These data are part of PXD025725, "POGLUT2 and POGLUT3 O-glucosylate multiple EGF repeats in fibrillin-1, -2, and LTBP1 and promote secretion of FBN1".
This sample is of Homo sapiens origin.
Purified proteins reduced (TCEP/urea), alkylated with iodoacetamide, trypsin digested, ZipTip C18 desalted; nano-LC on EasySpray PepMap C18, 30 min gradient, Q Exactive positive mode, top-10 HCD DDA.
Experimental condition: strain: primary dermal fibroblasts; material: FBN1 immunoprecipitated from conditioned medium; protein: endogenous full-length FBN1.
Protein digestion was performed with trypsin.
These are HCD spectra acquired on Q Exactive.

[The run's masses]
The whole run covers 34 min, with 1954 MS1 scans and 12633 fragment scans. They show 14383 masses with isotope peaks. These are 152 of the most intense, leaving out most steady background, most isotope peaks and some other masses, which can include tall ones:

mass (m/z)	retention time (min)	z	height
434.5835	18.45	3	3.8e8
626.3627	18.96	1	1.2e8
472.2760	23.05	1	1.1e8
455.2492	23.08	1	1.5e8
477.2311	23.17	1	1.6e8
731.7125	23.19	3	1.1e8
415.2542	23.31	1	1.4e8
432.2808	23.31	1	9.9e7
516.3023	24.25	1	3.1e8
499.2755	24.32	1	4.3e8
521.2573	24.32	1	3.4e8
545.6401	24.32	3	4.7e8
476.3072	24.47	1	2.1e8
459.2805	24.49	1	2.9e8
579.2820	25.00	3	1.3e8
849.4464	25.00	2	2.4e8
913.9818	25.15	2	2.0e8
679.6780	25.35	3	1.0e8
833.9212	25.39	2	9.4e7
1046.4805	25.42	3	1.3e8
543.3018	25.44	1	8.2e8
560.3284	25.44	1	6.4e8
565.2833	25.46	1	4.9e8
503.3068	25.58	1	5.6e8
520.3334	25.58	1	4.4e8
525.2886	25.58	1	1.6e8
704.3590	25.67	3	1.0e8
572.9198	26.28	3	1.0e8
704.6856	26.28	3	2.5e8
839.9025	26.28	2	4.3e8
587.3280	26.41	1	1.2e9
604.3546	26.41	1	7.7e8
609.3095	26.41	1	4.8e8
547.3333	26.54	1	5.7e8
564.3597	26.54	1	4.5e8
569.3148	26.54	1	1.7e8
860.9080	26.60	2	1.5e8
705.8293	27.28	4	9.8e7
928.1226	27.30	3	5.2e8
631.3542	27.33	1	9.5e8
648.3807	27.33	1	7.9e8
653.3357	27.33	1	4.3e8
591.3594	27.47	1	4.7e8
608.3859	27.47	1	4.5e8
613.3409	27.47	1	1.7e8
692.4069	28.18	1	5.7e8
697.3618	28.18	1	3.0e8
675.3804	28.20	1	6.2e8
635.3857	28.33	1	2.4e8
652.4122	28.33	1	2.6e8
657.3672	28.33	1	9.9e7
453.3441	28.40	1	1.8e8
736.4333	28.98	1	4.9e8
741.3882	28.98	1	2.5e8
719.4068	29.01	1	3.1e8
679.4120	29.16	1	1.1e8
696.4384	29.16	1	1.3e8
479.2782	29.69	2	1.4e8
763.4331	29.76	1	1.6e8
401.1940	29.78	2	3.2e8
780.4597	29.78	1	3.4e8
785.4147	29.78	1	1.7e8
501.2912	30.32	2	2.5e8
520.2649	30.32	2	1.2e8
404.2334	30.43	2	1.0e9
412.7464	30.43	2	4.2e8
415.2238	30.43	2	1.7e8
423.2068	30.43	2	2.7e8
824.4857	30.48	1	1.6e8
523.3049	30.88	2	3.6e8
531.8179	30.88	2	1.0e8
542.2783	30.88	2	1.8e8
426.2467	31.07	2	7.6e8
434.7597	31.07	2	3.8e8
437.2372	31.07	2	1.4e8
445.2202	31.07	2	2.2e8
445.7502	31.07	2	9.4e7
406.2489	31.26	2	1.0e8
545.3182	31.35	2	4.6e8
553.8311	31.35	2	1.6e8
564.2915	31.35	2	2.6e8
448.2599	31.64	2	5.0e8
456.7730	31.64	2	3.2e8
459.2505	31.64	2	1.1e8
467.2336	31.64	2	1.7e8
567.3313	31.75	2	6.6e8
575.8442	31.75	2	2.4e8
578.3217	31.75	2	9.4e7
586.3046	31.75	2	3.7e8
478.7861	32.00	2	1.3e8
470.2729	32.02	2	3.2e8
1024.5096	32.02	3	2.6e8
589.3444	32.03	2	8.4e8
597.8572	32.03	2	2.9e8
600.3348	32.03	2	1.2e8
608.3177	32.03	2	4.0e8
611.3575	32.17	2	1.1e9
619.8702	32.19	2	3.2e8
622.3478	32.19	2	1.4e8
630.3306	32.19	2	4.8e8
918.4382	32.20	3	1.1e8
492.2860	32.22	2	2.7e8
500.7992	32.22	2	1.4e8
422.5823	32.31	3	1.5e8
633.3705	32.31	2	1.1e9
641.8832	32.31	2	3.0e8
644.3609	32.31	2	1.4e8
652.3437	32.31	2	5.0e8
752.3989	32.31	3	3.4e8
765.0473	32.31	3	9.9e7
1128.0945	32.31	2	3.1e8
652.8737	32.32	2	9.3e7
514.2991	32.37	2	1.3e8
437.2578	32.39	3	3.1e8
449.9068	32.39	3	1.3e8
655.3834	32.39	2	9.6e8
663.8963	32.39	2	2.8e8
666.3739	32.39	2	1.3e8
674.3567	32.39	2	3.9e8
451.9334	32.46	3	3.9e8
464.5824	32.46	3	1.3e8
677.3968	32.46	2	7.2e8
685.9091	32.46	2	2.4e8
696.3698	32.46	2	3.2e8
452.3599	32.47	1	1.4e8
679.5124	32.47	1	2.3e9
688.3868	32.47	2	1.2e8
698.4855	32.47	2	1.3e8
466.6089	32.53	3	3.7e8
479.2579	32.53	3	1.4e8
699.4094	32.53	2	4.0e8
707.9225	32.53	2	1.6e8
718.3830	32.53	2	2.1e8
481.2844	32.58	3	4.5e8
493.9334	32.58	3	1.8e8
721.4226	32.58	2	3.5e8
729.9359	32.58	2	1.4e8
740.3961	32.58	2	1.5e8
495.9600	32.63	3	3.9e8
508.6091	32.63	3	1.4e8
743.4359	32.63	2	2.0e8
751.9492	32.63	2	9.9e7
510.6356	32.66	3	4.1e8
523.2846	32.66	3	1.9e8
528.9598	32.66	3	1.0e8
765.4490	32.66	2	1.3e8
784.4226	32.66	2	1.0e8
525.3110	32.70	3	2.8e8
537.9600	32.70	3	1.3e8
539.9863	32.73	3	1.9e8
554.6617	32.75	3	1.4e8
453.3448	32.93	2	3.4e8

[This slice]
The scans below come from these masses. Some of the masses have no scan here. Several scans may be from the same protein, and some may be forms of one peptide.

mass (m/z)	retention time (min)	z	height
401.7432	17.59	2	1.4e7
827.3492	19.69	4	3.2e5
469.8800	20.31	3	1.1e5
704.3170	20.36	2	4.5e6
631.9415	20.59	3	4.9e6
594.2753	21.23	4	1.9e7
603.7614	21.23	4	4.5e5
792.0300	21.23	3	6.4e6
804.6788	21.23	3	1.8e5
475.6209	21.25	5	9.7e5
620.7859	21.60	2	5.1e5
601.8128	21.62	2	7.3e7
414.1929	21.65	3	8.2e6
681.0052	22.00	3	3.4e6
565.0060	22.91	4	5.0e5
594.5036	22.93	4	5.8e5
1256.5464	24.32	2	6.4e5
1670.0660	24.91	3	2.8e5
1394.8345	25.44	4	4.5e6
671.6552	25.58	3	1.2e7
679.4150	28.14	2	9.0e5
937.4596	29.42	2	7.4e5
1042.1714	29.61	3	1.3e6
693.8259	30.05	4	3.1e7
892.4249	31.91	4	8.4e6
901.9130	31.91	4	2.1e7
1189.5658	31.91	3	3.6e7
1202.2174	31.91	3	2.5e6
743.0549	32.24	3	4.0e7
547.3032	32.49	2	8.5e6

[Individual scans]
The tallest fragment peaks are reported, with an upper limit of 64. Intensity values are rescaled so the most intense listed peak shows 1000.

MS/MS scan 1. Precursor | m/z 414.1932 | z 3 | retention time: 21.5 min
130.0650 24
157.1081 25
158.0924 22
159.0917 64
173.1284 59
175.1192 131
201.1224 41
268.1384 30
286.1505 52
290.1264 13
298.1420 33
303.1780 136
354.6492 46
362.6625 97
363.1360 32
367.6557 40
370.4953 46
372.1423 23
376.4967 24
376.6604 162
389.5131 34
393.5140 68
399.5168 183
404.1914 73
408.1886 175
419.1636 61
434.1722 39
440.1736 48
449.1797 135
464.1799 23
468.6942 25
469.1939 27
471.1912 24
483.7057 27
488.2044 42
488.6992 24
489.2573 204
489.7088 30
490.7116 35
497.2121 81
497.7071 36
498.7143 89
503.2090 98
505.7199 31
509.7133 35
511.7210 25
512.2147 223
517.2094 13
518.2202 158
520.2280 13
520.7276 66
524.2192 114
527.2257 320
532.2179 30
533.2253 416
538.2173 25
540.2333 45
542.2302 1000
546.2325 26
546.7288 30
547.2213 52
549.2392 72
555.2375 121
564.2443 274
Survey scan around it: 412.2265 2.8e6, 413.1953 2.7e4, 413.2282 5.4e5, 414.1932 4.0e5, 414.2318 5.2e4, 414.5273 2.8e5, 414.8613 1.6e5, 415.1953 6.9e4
Peak labels: 175.1192 y1 +R, 303.1780 y2 +Q, 489.2573 y3 +W, 372.1423 y5^2 +SE[+37.9469], 471.1912 y7^2 +PT, 520.7276 y8^2 +V, 564.2443 y9^2 +S, 376.4967 y9^3, 201.1224 b2 +LS, 157.1081 y1-H2O, 158.0924 y1-NH3, 286.1505 y2-NH3, 363.1360 y5-H2O^2, 511.7210 y8-H2O^2, 512.2147 y8-NH3^2, 555.2375 y9-H2O^2, 173.1284 a2, 408.1886 parent-H2O^3, 159.0917 imm W
First choice: LSVPTSEWQR with a calcium ion in place of two protons (+37.947 Da) (unlocalised)
Certainty: 90%

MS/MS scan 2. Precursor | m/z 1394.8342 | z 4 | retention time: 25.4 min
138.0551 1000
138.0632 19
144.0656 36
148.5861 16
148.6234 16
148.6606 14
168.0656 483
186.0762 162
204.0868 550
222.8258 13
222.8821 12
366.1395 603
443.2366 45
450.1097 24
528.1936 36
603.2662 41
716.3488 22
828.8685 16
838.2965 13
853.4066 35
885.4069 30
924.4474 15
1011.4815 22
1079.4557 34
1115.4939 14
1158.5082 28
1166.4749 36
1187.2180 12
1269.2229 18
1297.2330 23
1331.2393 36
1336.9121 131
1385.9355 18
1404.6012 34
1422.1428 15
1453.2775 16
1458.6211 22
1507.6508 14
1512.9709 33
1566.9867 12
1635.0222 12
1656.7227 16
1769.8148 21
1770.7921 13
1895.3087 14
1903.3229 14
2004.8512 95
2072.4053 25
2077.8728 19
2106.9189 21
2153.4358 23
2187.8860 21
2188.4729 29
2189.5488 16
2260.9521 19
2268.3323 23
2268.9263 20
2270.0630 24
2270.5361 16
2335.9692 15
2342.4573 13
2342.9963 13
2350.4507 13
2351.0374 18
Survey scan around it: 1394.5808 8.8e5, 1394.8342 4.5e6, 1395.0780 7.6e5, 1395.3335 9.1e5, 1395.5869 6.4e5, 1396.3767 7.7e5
Peak labels: none
First choice: unidentified

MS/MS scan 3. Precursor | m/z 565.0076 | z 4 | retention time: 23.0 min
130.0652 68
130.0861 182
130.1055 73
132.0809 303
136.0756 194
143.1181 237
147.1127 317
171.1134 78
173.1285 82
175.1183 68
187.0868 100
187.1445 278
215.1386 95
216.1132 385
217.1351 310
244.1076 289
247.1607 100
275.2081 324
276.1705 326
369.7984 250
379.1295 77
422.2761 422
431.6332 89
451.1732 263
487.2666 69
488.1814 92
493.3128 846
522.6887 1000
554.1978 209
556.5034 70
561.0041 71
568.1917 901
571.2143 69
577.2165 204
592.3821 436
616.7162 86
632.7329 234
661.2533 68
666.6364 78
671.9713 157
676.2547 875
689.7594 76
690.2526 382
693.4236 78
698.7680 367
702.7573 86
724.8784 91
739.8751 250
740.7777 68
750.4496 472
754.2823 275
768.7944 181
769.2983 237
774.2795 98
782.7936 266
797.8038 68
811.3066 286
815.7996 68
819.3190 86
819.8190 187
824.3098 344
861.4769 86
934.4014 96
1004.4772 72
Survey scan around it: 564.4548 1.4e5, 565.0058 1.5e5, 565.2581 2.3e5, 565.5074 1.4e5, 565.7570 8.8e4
Peak labels: 147.1127 y1 +K, 275.2081 y2 +K, 422.2761 y3 +F, 493.3128 y4 +A, 247.1607 y4^2, 592.3821 y5 +V, 693.4236 y6 +T, 750.4496 y7 +G, 671.9713 y17^3, 244.1076 b2 +GW, 431.6332 b7^2, 488.1814 b8^2 +I, 568.1917 b9^2 +C[+57.0215], 616.7162 b10^2 +P, 690.2526 b11^2 +F, 754.2823 b12^2 +Q, 782.7936 b13^2 +G, 130.0861 y1-NH3, 861.4769 y8-NH3, 774.2795 b13-NH3^2, 824.3098 b14-H2O^2, 216.1132 a2, 143.1181 internal VA-CO, 171.1134 internal VA, 276.1705 internal FK
First choice: GWGPHC[+57.0215]EIC[+57.0215]PFQGTVAFKK with a potassium ion in place of a proton (+37.956 Da); the site is not settled
Certainty: 90%
From: Fibrillin-1 (FBN1, P35555)

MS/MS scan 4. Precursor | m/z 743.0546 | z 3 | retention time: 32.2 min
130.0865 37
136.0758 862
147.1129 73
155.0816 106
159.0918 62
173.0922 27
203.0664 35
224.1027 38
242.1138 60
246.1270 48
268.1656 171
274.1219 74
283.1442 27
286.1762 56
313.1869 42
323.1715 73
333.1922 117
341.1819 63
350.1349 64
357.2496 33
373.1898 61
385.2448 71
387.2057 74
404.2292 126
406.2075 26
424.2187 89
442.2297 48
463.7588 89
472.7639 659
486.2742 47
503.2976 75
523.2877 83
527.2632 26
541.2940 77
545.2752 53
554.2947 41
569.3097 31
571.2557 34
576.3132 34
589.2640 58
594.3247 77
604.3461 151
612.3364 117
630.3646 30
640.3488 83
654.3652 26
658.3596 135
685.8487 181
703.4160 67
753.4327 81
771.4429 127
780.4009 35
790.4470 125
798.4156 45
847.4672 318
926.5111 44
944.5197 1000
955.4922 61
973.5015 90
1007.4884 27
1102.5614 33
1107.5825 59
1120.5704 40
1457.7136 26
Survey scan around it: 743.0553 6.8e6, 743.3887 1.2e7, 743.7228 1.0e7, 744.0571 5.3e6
Peak labels: none
First choice: unassigned

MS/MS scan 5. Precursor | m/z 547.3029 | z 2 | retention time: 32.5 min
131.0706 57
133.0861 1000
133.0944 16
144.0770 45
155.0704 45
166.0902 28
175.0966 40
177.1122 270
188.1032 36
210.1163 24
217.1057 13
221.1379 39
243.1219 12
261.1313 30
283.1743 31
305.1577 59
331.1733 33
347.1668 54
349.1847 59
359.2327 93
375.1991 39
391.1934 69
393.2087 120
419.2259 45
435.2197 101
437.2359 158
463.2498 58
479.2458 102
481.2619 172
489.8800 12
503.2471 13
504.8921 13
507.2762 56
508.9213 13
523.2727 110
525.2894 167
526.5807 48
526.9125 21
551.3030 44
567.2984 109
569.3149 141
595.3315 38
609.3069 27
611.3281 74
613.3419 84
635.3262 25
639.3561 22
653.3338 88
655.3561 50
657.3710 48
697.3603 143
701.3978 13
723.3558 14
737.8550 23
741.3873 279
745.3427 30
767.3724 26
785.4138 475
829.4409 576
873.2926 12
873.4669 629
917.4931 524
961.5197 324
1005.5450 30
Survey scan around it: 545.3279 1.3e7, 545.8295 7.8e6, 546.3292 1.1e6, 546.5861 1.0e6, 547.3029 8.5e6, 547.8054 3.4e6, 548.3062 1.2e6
Peak labels: none
First choice: not identified

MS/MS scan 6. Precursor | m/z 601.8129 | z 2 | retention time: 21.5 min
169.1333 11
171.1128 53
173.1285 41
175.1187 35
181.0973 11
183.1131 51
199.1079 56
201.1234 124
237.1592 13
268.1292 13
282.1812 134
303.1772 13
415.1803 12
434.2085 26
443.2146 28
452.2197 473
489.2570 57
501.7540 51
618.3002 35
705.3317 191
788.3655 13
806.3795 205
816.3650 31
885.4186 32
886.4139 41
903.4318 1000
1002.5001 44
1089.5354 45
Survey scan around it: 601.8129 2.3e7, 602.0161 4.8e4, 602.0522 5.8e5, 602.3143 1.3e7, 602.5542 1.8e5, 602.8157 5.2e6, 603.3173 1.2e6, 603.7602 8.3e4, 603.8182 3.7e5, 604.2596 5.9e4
Relative to scan 1, this peptide measures about 37.95 Da lighter. Recurring here: that scan's b2, y1, y2 and y3. Shifted by that mass, divided by the ion's charge: scan 1's y7^2 to 452.2197, y8^2 to 501.7540.
Peak labels: 175.1187 y1 +R, 303.1772 y2 +Q, 489.2570 y3 +W, 618.3002 y4 +E, 705.3317 y5 +S, 806.3795 y6 +T, 903.4318 y7 +P, 452.2197 y7^2, 1002.5001 y8 +V, 501.7540 y8^2, 1089.5354 y9 +S, 201.1234 b2 +LS, 788.3655 y6-H2O, 885.4186 y7-H2O, 886.4139 y7-NH3, 443.2146 y7-H2O^2, 183.1131 b2-H2O, 282.1812 b3-H2O, 173.1285 a2, 171.1128 internal PT-CO, 181.0973 internal PT-H2O, 199.1079 internal PT, 415.1803 internal PTSE
First choice: LSVPTSEWQR
Certainty: 99%

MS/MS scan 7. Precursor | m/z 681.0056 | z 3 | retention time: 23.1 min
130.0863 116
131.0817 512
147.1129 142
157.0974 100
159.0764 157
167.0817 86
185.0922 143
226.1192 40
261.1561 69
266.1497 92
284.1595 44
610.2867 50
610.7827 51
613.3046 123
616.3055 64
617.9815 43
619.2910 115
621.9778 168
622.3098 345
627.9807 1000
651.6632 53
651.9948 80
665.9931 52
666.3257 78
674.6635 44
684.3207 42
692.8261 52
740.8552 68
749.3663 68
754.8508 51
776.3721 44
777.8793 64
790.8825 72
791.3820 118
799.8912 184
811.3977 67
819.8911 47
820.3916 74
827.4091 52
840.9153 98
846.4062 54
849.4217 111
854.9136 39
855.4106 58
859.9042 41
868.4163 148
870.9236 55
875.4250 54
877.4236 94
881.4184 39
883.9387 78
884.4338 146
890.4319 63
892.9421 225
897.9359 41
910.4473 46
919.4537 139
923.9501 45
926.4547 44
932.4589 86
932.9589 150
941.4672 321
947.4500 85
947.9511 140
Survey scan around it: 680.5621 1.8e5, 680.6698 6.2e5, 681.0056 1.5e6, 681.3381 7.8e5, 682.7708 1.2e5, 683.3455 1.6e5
Peak labels: 147.1129 y1 +K, 819.8911 y14^2, 855.4106 y15^2 +A, 947.4500 y17^2 +IA, 261.1561 b2 +FI, 890.4319 b16^2, 947.9511 b17^2 +D, 130.0863 y1-NH3, 846.4062 y15-H2O^2, 881.4184 b16-H2O^2, 820.3916 y14^2 isotope
First choice: FIAAQGSSRSVVNM[+15.9949]EWDK
Certainty: 25%
Other candidates: ASSPSIWDVKERTDYTGK with an M+1 precursor, probability 5%; FIAAQGSSRSVVNMEW[+15.9949]DK, probability 5%
From: Bifunctional glutamate/proline--tRNA ligase (EPRS1, P07814), if the peptide is right

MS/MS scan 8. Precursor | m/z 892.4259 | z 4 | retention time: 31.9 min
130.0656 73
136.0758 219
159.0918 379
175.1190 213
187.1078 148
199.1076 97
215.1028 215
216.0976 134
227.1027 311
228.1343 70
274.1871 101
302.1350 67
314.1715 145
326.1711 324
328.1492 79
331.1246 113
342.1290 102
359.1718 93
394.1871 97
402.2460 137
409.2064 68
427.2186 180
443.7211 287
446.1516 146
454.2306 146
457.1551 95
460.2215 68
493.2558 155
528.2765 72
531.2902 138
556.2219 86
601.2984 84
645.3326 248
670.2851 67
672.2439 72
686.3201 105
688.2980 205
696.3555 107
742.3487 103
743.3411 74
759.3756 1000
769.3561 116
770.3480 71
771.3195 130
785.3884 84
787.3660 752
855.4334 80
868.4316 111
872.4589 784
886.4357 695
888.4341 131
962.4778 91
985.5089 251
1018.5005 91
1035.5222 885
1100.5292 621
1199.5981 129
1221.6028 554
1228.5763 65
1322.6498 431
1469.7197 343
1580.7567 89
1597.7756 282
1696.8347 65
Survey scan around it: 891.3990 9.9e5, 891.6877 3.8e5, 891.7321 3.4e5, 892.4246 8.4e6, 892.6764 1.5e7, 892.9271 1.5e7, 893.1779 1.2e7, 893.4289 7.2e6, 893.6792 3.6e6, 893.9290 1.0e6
Peak labels: 175.1190 y1 +R, 274.1871 y2 +V, 402.2460 y3 +Q, 531.2902 y4 +E, 645.3326 y5 +N, 759.3756 y6 +N, 872.4589 y7 +I, 1035.5222 y8 +Y, 1221.6028 y9 +W, 1322.6498 y10 +T, 1469.7197 y11 +F, 1597.7756 y12 +Q, 1696.8347 y13 +V, 199.1076 b2 +TP, 328.1492 b3 +E, 427.2186 b4 +V, 688.2980 b6 +TC[+57.0215], 787.3660 b7 +V, 886.4357 b8 +V, 985.5089 b9 +V, 1100.5292 b10 +D, 1199.5981 b11 +V, 742.3487 y6-NH3, 855.4334 y7-NH3, 1018.5005 y8-NH3, 1580.7567 y12-NH3, 409.2064 b4-H2O, 670.2851 b6-H2O, 769.3561 b7-H2O, 868.4316 b8-H2O, 187.1078 internal VS, 215.1028 internal VD, 216.0976 internal SQ, 227.1027 internal PE, 228.1343 internal VQ, 302.1350 internal DVS, 314.1715 internal VVD, 326.1711 internal PEV, 331.1246 internal SQD, 342.1290 internal DPE, 359.1718 internal C[+57.0215]VV, 446.1516 internal SQDD, 454.2306 internal PEVQ, 457.1551 internal DDPE, 460.2215 internal VTC[+57.0215]V, 601.2984 internal PEVQF, 686.3201 internal PEVTC[+57.0215]V, 136.0758 imm Y, 159.0918 imm W
First choice: TPEVTC[+57.0215]VVVDVSQDDPEVQFTWYINNEQVR
Certainty: 99%

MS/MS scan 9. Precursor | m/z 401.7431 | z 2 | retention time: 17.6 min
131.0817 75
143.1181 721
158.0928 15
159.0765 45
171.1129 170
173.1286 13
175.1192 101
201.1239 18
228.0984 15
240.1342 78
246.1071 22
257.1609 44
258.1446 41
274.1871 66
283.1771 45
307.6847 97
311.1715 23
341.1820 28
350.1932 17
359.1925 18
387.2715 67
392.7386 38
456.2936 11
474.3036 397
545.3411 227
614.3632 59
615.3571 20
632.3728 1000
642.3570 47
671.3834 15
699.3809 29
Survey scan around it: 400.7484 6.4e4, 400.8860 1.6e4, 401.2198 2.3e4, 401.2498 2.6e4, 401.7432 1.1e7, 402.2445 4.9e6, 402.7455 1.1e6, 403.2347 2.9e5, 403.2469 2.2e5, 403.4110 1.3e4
Peak labels: 175.1192 y1 +R, 474.3036 y4 +VVT, 545.3411 y5 +A, 632.3728 y6 +S, 171.1129 b2 +LG, 258.1446 b3 +S, 158.0928 y1-NH3, 456.2936 y4-H2O, 614.3632 y6-H2O, 307.6847 y6-H2O^2, 671.3834 y7-H2O, 240.1342 b3-H2O, 311.1715 b4-H2O, 143.1181 a2, 392.7386 parent-H2O^2, 131.0817 internal SA-CO, 159.0765 internal SA, 173.1286 internal VT-CO, 201.1239 internal VT
First choice: LGSAVVTR
Certainty: 55%
From: Delta-1-pyrroline-5-carboxylate synthase (ALDH18A1, P54886), if the peptide is right

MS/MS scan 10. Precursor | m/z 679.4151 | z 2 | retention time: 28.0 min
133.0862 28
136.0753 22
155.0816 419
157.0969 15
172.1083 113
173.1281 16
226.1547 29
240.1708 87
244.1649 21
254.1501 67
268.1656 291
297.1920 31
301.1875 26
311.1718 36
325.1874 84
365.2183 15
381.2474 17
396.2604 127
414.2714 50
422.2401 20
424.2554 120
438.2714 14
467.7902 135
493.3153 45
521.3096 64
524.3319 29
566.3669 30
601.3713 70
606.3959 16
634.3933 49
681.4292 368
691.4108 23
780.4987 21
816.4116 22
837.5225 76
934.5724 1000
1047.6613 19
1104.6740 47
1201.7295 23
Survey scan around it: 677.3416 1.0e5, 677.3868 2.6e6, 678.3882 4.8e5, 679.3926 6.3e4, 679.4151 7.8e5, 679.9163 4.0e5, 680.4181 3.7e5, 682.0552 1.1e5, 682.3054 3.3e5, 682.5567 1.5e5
Peak labels: 244.1649 y2 +PK, 301.1875 y3 +G, 414.2714 y4 +L, 681.4292 y7 +PGL, 780.4987 y8 +V, 837.5225 y9 +G, 934.5724 y10 +P, 467.7902 y10^2, 1047.6613 y11 +L, 524.3319 y11^2, 1104.6740 y12 +G, 1201.7295 y13 +P, 601.3713 y13^2, 157.0969 b2 +GV, 254.1501 b3 +P, 311.1718 b4 +G, 424.2554 b5 +L, 521.3096 b6 +P, 396.2604 y4-H2O, 226.1547 a3, 493.3153 a6, 155.0816 internal PG, 268.1656 internal PGL, 325.1874 internal GLPG, 365.2183 internal PGLP, 381.2474 internal PGLL, 422.2401 internal PGLPG, 438.2714 internal PGLLG
First choice: GVPGLPGVPGLLGPK
Certainty: 99%
From: Collagen alpha-1(VIII) chain (COL8A1, P27658)

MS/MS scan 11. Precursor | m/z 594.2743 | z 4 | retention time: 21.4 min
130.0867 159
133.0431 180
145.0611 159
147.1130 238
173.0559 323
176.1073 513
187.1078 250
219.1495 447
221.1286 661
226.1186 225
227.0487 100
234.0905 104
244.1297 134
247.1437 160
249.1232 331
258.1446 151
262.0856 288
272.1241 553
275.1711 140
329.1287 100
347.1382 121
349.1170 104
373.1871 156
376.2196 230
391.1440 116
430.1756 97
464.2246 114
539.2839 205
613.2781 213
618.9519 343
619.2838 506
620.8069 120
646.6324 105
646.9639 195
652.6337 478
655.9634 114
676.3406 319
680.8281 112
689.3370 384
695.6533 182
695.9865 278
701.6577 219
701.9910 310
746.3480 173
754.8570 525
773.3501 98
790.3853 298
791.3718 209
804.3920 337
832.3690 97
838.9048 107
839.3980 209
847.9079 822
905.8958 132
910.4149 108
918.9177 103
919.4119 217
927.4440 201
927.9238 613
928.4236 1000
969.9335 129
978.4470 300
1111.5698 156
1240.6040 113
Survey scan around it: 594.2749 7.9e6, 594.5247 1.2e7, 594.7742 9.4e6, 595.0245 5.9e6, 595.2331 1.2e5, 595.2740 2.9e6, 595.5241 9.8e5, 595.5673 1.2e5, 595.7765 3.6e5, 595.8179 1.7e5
Peak labels: 147.1130 y1 +K, 275.1711 y2 +Q, 376.2196 y3 +T, 539.2839 y4 +Y, 676.3406 y5 +H, 226.1186 y5^3, 790.3853 y6 +N, 927.4440 y7 +H, 464.2246 y7^2, 1111.5698 y9 +AL, 1240.6040 y10 +E, 620.8069 y10^2, 689.3370 y11^2 +H, 754.8570 y12^2 +M, 804.3920 y13^2 +V, 847.9079 y14^2 +S, 927.9238 y15^2 +C[+57.0215], 618.9519 y15^3, 978.4470 y16^2 +T, 652.6337 y16^3, 701.6577 y17^3 +F, 173.0559 b2 +GD, 272.1241 b3 +V, 130.0867 y1-NH3, 258.1446 y2-NH3, 910.4149 y7-NH3, 680.8281 y11-NH3^2, 746.3480 y12-NH3^2, 838.9048 y14-H2O^2, 839.3980 y14-NH3^2, 918.9177 y15-H2O^2, 919.4119 y15-NH3^2, 969.9335 y16-NH3^2, 145.0611 a2, 244.1297 a3, 187.1078 internal SV, 219.1495 internal VF-CO, 221.1286 internal FT-CO, 234.0905 internal TC[+57.0215]-CO, 247.1437 internal VF, 249.1232 internal FT, 262.0856 internal TC[+57.0215], 329.1287 internal C[+57.0215]SV-H2O, 347.1382 internal C[+57.0215]SV, 349.1170 internal TC[+57.0215]S, 133.0431 imm C(cam), 619.2838 y15^3 isotope, 701.9910 y17^3 isotope, 928.4236 y15^2 isotope
First choice: GDVFTC[+57.0215]SVMHEALHNHYTQK
Certainty: 99%

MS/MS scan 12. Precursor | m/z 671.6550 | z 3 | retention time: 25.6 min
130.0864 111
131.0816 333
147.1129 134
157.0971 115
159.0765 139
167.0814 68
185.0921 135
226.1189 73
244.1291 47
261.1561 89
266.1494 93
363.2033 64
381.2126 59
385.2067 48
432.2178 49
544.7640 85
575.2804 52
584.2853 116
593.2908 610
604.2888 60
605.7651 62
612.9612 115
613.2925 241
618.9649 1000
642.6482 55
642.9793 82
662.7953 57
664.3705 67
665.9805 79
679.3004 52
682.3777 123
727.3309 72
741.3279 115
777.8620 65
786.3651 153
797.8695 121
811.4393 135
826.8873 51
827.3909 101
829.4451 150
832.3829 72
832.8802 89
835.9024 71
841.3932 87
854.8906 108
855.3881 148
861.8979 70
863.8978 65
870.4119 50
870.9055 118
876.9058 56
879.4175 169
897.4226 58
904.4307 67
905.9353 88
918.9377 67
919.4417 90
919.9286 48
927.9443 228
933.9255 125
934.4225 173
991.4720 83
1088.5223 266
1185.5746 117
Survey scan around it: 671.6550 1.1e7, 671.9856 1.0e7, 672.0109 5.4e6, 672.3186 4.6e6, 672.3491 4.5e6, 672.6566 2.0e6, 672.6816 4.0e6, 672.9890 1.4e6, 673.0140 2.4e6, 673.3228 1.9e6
Peak labels: none
First choice: none found

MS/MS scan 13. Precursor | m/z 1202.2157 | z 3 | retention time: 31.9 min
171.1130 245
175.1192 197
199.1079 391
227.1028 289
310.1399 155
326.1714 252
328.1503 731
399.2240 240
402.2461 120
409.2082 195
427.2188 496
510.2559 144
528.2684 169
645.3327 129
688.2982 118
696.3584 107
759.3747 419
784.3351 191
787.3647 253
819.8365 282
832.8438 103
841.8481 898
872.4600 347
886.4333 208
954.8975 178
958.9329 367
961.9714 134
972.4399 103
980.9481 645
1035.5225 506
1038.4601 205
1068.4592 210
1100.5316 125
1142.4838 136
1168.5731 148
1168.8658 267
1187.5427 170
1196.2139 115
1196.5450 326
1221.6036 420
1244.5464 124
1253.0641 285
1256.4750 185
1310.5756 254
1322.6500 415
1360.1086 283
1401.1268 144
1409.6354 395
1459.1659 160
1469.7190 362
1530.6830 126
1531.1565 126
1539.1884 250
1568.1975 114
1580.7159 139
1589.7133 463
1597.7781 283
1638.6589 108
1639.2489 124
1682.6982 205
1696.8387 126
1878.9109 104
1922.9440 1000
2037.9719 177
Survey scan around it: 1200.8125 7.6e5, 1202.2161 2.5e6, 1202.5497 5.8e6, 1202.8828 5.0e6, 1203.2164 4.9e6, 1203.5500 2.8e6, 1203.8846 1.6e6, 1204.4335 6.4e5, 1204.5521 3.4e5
Relative to scan 8, the neutral mass is about 37.95 Da heavier. Shared peaks include scan 8's y6, y7, y8, y9, y10, y11, y12 and y13.
Peak labels: 175.1192 y1 +R, 402.2461 y3 +QV, 645.3327 y5 +NE, 759.3747 y6 +N, 872.4600 y7 +I, 1035.5225 y8 +Y, 1221.6036 y9 +W, 1322.6500 y10 +T, 1469.7190 y11 +F, 1597.7781 y12 +Q, 1696.8387 y13 +V, 1922.9440 y15 +PE, 961.9714 y15^2, 2037.9719 y16 +D, 1253.0641 y20^2, 1310.5756 y21^2 +D, 1360.1086 y22^2 +V, 1409.6354 y23^2 +V, 1459.1659 y24^2 +V, 1539.1884 y25^2 +C[+57.0215], 1589.7133 y26^2 +T, 1639.2489 y27^2 +V, 199.1079 b2 +TP, 328.1503 b3 +E, 427.2188 b4 +V, 528.2684 b5 +T, 688.2982 b6 +C[+57.0215], 787.3647 b7 +V, 886.4333 b8 +V, 1100.5316 b10 +VD, 1682.6982 b15, 1244.5464 y20-NH3^2, 1401.1268 y23-NH3^2, 1530.6830 y25-NH3^2, 1580.7159 y26-H2O^2, 310.1399 b3-H2O, 409.2082 b4-H2O, 510.2559 b5-H2O, 171.1130 a2, 399.2240 a4, 1196.2139 parent-H2O^3, 1196.5450 parent-NH3^3, 227.1028 internal PE, 326.1714 internal PEV
First choice: TPEVTC[+57.0215]VVVDVSQDDPEVQFTWYINNEQVR, carrying a potassium ion in place of a proton (+37.956 Da) at an undetermined site
Certainty: 90%

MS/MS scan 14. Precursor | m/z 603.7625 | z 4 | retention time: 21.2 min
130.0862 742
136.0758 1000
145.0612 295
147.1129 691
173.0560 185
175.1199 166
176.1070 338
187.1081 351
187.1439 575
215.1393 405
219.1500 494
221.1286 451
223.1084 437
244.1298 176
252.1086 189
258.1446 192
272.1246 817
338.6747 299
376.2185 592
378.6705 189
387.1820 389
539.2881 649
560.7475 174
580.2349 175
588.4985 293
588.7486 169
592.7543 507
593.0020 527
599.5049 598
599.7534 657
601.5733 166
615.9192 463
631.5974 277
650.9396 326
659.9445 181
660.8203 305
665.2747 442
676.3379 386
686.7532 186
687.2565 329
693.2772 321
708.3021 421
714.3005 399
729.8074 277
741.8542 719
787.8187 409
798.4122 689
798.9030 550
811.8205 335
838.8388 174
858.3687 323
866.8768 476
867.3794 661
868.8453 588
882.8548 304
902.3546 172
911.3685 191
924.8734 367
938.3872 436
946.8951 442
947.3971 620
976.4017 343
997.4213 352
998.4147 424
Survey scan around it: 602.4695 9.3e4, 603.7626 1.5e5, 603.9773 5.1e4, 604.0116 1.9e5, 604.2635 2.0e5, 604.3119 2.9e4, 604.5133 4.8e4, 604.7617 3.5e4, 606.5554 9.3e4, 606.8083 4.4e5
Relative to scan 11, this peptide measures about 37.95 Da heavier. The peaks in common include that scan's b2, b3, y1, y3, y4 and y5. Moved by the same mass, divided by the ion's charge: scan 11's y11^2 to 708.3021, y14^2 to 866.8768, y15^2 to 946.8951, y15^3 to 631.5974, y16^3 to 665.2747.
Peak labels: 147.1129 y1 +K, 376.2185 y3 +TQ, 539.2881 y4 +Y, 676.3379 y5 +H, 338.6747 y5^2, 708.3021 y11^2, 866.8768 y14^2 +SVM, 946.8951 y15^2 +C[+57.0215], 631.5974 y15^3, 665.2747 y16^3 +T, 714.3005 y17^3 +F, 560.7475 y18^4 +V, 173.0560 b2 +GD, 272.1246 b3 +V, 997.4213 b9, 686.7532 b12^2 +HE[+37.9559]A, 811.8205 b14^2 +LH, 868.8453 b15^2 +N, 130.0862 y1-NH3, 258.1446 y2-NH3, 387.1820 y6-NH3^2, 858.3687 y14-NH3^2, 938.3872 y15-NH3^2, 145.0612 a2, 244.1298 a3, 599.5049 parent-NH3^4, 187.1081 internal SV, 252.1086 internal HN, 136.0758 imm Y, 599.7534 parent-NH3^4 isotope, 867.3794 y14^2 isotope, 947.3971 y15^2 isotope
First choice: GDVFTC[+57.0215]SVMHEALHNHYTQK, carrying a potassium ion in place of a proton (+37.956 Da) at an undetermined site
Certainty: 90%

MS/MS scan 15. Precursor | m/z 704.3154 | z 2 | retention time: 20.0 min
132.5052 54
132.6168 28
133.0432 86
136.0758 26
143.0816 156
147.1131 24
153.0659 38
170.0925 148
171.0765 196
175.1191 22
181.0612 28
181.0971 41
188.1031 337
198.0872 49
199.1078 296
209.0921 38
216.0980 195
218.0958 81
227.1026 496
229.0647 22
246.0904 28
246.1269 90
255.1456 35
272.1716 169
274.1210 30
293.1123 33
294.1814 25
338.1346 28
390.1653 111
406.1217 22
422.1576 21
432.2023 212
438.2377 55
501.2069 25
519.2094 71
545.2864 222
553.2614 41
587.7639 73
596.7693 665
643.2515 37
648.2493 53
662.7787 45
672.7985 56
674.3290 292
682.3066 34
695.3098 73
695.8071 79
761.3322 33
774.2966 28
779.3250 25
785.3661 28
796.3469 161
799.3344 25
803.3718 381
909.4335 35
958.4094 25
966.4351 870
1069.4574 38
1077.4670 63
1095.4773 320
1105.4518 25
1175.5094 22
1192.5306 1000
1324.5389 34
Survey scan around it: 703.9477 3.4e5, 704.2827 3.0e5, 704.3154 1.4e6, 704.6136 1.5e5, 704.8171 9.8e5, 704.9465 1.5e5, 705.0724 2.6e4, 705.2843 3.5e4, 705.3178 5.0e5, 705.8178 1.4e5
Peak labels: 175.1191 y1 +R, 272.1716 y2 +P, 432.2023 y3 +C[+57.0215], 545.2864 y4 +L, 674.3290 y5 +E, 803.3718 y6 +E, 966.4351 y7 +Y, 1095.4773 y8 +E, 1192.5306 y9 +P, 596.7693 y9^2, 216.0980 b2 +NT, 255.1456 y2-NH3, 785.3661 y6-H2O, 1077.4670 y8-H2O, 1175.5094 y9-NH3, 587.7639 y9-H2O^2, 198.0872 b2-H2O, 958.4094 b8-H2O, 188.1031 a2, 695.3098 parent-H2O^2, 695.8071 parent-NH3^2, 181.0971 internal TP-H2O, 199.1078 internal TP, 209.0921 internal PE-H2O, 227.1026 internal PE, 246.1269 internal LC[+57.0215]-CO, 274.1210 internal LC[+57.0215], 293.1123 internal EY, 390.1653 internal PEY, 422.1576 internal EYE, 519.2094 internal PEYE, 648.2493 internal PEYEE, 761.3322 internal PEYEEL, 133.0432 imm C(cam), 136.0758 imm Y
First choice: NTPEYEELC[+57.0215]PR
Certainty: 99%
From: Fibrillin-1 (FBN1, P35555)

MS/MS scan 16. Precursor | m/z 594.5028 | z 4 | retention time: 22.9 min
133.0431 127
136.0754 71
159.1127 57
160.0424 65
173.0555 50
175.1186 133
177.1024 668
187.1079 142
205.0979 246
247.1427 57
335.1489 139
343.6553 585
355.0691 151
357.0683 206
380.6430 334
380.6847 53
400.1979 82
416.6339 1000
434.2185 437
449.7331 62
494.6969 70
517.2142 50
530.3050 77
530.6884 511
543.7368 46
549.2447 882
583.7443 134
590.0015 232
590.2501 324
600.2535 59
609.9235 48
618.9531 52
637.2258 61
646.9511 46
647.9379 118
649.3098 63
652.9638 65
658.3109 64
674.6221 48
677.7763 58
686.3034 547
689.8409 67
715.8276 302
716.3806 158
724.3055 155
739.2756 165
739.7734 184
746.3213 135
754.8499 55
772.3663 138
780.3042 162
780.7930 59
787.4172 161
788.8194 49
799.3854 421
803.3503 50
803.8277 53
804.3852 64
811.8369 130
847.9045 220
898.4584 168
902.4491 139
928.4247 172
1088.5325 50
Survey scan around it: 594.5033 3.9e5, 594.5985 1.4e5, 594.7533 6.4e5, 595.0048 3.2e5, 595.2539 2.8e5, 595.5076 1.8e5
Peak labels: 175.1186 y1 +R, 335.1489 y2 +C[+57.0215], 434.2185 y3 +V, 549.2447 y4 +D, 686.3034 y5 +H, 343.6553 y5^2, 799.3854 y6 +I, 400.1979 y6^2, 898.4584 y7 +V, 449.7331 y7^2, 658.3109 y10^2 +EC[+57.0215]K, 715.8276 y11^2 +D, 772.3663 y12^2 +I, 646.9511 y16^3, 724.3055 y18^3 +MT, 205.0979 b2 +GF, 739.2756 b13^2, 788.8194 b14^2 +V, 647.9379 b17^3 +IHD, 649.3098 y10-H2O^2, 780.3042 b14-NH3^2, 177.1024 a2, 590.0015 parent-H2O^4, 590.2501 parent-NH3^4, 133.0431 imm C(cam), 739.7734 b13^2 isotope
First choice: GFMTNGADIDEC[+57.0215]KVIHDVC[+57.0215]R plus a calcium ion in place of two protons (+37.947 Da), site not determined
Certainty: 90%
From: Fibrillin-1 (FBN1, P35555)

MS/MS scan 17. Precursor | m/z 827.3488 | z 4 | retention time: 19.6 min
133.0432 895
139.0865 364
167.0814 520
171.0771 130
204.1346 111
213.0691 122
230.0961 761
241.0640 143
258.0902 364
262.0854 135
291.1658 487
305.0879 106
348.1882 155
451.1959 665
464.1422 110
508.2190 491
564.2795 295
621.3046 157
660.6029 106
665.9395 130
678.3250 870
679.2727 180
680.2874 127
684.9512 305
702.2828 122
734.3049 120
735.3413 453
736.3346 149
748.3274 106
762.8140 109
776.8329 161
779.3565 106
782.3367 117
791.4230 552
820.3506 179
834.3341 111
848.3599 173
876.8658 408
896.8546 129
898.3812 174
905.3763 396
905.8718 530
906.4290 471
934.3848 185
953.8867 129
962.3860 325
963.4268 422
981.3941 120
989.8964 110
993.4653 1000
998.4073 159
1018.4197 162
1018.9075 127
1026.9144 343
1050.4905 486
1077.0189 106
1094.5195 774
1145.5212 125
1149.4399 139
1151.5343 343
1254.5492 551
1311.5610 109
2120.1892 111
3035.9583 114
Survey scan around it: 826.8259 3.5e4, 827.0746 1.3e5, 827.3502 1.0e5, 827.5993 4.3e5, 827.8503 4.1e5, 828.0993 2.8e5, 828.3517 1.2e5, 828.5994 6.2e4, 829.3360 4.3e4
Peak labels: 291.1658 y3 +GSK, 451.1959 y4 +C[+57.0215], 564.2795 y5 +L, 678.3250 y6 +N, 791.4230 y7 +I, 906.4290 y8 +D, 993.4653 y9 +S, 1094.5195 y10 +T, 1254.5492 y11 +C[+57.0215], 258.0902 b2 +C[+57.0215]P, 734.3049 b12^2, 848.3599 b14^2 +ID, 905.3763 b15^2 +N, 962.3860 b16^2 +N, 1026.9144 b17^2 +E, 684.9512 b17^3, 782.3367 b13-NH3^2, 896.8546 b15-NH3^2, 953.8867 b16-NH3^2, 1018.4197 b17-NH3^2, 133.0432 a1, 230.0961 a2, 262.0854 internal C[+57.0215]T, 464.1422 internal C[+57.0215]TSD, 905.8718 b15^2 isotope
First choice: C[+57.0215]PPGFTQH[+57.0215]HTSC[+57.0215]IDNNEC[+57.0215]TSDINLC[+57.0215]GSK
Certainty: 35%
Other candidates: C[+57.0215]PPGFTQHH[+57.0215]TSC[+57.0215]IDNNEC[+57.0215]TSDINLC[+57.0215]GSK, probability 35%
Same sequence; the site is what is uncertain.
From: Fibrillin-1 (FBN1, P35555), if the peptide is right

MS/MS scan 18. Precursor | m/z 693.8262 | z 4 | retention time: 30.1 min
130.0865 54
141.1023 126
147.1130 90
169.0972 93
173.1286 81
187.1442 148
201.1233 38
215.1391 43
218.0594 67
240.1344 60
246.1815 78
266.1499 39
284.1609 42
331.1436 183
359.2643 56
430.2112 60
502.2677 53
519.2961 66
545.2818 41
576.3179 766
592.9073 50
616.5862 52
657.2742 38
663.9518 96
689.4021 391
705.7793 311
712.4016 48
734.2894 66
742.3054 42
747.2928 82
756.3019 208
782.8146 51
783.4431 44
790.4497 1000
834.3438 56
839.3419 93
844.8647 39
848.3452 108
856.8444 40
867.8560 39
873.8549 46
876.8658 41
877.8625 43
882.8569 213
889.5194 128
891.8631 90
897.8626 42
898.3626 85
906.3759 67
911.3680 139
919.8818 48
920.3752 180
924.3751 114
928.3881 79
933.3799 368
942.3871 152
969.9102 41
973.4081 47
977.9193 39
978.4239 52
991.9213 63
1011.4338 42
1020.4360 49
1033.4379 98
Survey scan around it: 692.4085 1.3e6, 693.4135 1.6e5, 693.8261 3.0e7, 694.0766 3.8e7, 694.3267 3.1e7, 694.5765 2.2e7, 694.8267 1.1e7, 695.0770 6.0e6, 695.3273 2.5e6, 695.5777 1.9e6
Peak labels: 147.1130 y1 +K, 246.1815 y2 +V, 359.2643 y3 +L, 519.2961 y4 +C[+57.0215], 576.3179 y5 +G, 689.4021 y6 +L, 790.4497 y7 +T, 889.5194 y8 +V, 169.0972 b2 +AP, 502.2677 b5 +SVF, 712.4016 b7 +PL, 783.4431 b8 +A, 130.0865 y1-NH3, 141.1023 a2, 173.1286 internal TV-CO, 187.1442 internal TL-CO, 201.1233 internal TV, 215.1391 internal TL, 218.0594 internal C[+57.0215]G, 266.1499 internal PSV-H2O, 284.1609 internal PSV, 331.1436 internal LGC[+57.0215], 430.2112 internal GC[+57.0215]LV
First choice: APSVFPLAPC[+57.0215]C[+57.0215]GDTPSSTVTLGC[+57.0215]LVK plus a potassium ion in place of a proton (+37.956 Da), site not determined
Certainty: 40%

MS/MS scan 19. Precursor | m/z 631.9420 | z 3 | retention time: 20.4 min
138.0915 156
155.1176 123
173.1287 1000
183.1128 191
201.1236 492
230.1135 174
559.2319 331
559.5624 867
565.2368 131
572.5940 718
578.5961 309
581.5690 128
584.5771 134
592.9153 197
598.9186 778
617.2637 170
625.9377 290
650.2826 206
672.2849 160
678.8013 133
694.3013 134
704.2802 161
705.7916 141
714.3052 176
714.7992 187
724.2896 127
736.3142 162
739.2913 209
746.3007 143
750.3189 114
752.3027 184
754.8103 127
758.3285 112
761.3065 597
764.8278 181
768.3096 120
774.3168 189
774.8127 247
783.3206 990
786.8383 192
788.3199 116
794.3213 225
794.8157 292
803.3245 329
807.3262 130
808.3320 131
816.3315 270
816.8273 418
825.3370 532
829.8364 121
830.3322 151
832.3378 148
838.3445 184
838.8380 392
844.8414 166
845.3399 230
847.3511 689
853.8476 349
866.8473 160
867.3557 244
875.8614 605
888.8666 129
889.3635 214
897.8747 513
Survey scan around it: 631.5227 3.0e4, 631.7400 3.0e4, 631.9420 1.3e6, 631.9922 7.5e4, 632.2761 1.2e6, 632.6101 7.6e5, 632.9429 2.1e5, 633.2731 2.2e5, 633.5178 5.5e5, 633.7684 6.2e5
Peak labels: none
First choice: no confident match

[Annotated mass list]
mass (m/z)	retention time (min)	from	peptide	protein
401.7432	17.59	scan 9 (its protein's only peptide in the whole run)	LGSAVVTR (uncertain)	ALDH18A1, if the peptide is right (rests on one peptide)
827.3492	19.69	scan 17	C[+57.0215]PPGFTQH[+57.0215]HTSC[+57.0215]IDNNEC[+57.0215]TSDINLC[+57.0215]GSK (only a guess)	FBN1, if the peptide is right
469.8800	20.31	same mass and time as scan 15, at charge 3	NTPEYEELC[+57.0215]PR	FBN1
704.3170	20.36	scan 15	NTPEYEELC[+57.0215]PR	FBN1
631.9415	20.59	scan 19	unknown	-
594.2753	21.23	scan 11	GDVFTC[+57.0215]SVMHEALHNHYTQK	-
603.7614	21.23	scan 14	GDVFTC[+57.0215]SVMHEALHNHYTQK plus a potassium ion in place of a proton (+37.956 Da), site not determined	-
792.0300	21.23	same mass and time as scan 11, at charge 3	GDVFTC[+57.0215]SVMHEALHNHYTQK	-
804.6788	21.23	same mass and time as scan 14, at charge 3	GDVFTC[+57.0215]SVMHEALHNHYTQK and a potassium ion in place of a proton (+37.956 Da), position not fixed by the fragments	-
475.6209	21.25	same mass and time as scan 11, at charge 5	GDVFTC[+57.0215]SVMHEALHNHYTQK	-
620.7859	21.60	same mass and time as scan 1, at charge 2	LSVPTSEWQR, carrying a calcium ion in place of two protons (+37.947 Da) at an undetermined site	-
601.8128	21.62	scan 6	LSVPTSEWQR	-
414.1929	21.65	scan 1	LSVPTSEWQR + a calcium ion in place of two protons (+37.947 Da) (site open)	-
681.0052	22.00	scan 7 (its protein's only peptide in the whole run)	FIAAQGSSRSVVNM[+15.9949]EWDK (only a guess)	EPRS1, if the peptide is right (rests on one peptide)
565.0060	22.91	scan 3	GWGPHC[+57.0215]EIC[+57.0215]PFQGTVAFKK with a potassium ion in place of a proton (+37.956 Da); the site is not settled	FBN1
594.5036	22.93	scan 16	GFMTNGADIDEC[+57.0215]KVIHDVC[+57.0215]R and a calcium ion in place of two protons (+37.947 Da), position not fixed by the fragments	FBN1
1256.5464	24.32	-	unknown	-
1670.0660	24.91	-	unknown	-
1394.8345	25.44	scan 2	unknown	-
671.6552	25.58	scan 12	unknown	-
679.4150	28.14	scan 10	GVPGLPGVPGLLGPK	COL8A1
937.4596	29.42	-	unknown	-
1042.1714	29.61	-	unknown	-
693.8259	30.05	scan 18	APSVFPLAPC[+57.0215]C[+57.0215]GDTPSSTVTLGC[+57.0215]LVK with a potassium ion in place of a proton (+37.956 Da); the site is not settled (only a guess)	-
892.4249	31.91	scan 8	TPEVTC[+57.0215]VVVDVSQDDPEVQFTWYINNEQVR	-
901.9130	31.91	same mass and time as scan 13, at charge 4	TPEVTC[+57.0215]VVVDVSQDDPEVQFTWYINNEQVR + a potassium ion in place of a proton (+37.956 Da) (site open)	-
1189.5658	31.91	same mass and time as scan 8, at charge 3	TPEVTC[+57.0215]VVVDVSQDDPEVQFTWYINNEQVR	-
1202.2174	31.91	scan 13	TPEVTC[+57.0215]VVVDVSQDDPEVQFTWYINNEQVR, carrying a potassium ion in place of a proton (+37.956 Da) at an undetermined site	-
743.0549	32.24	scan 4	unknown	-
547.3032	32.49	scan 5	likely a PEG-type polymer or detergent, one of a series with steps of C2H4O	-

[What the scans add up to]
- Scans 3, 15 and 16: 3 peptides of Fibrillin-1 (FBN1, P35555). These scans cover residues 1000-1010, 2370-2388 and 2395-2414 of its 2871 residues. Scan 17 may belong here too.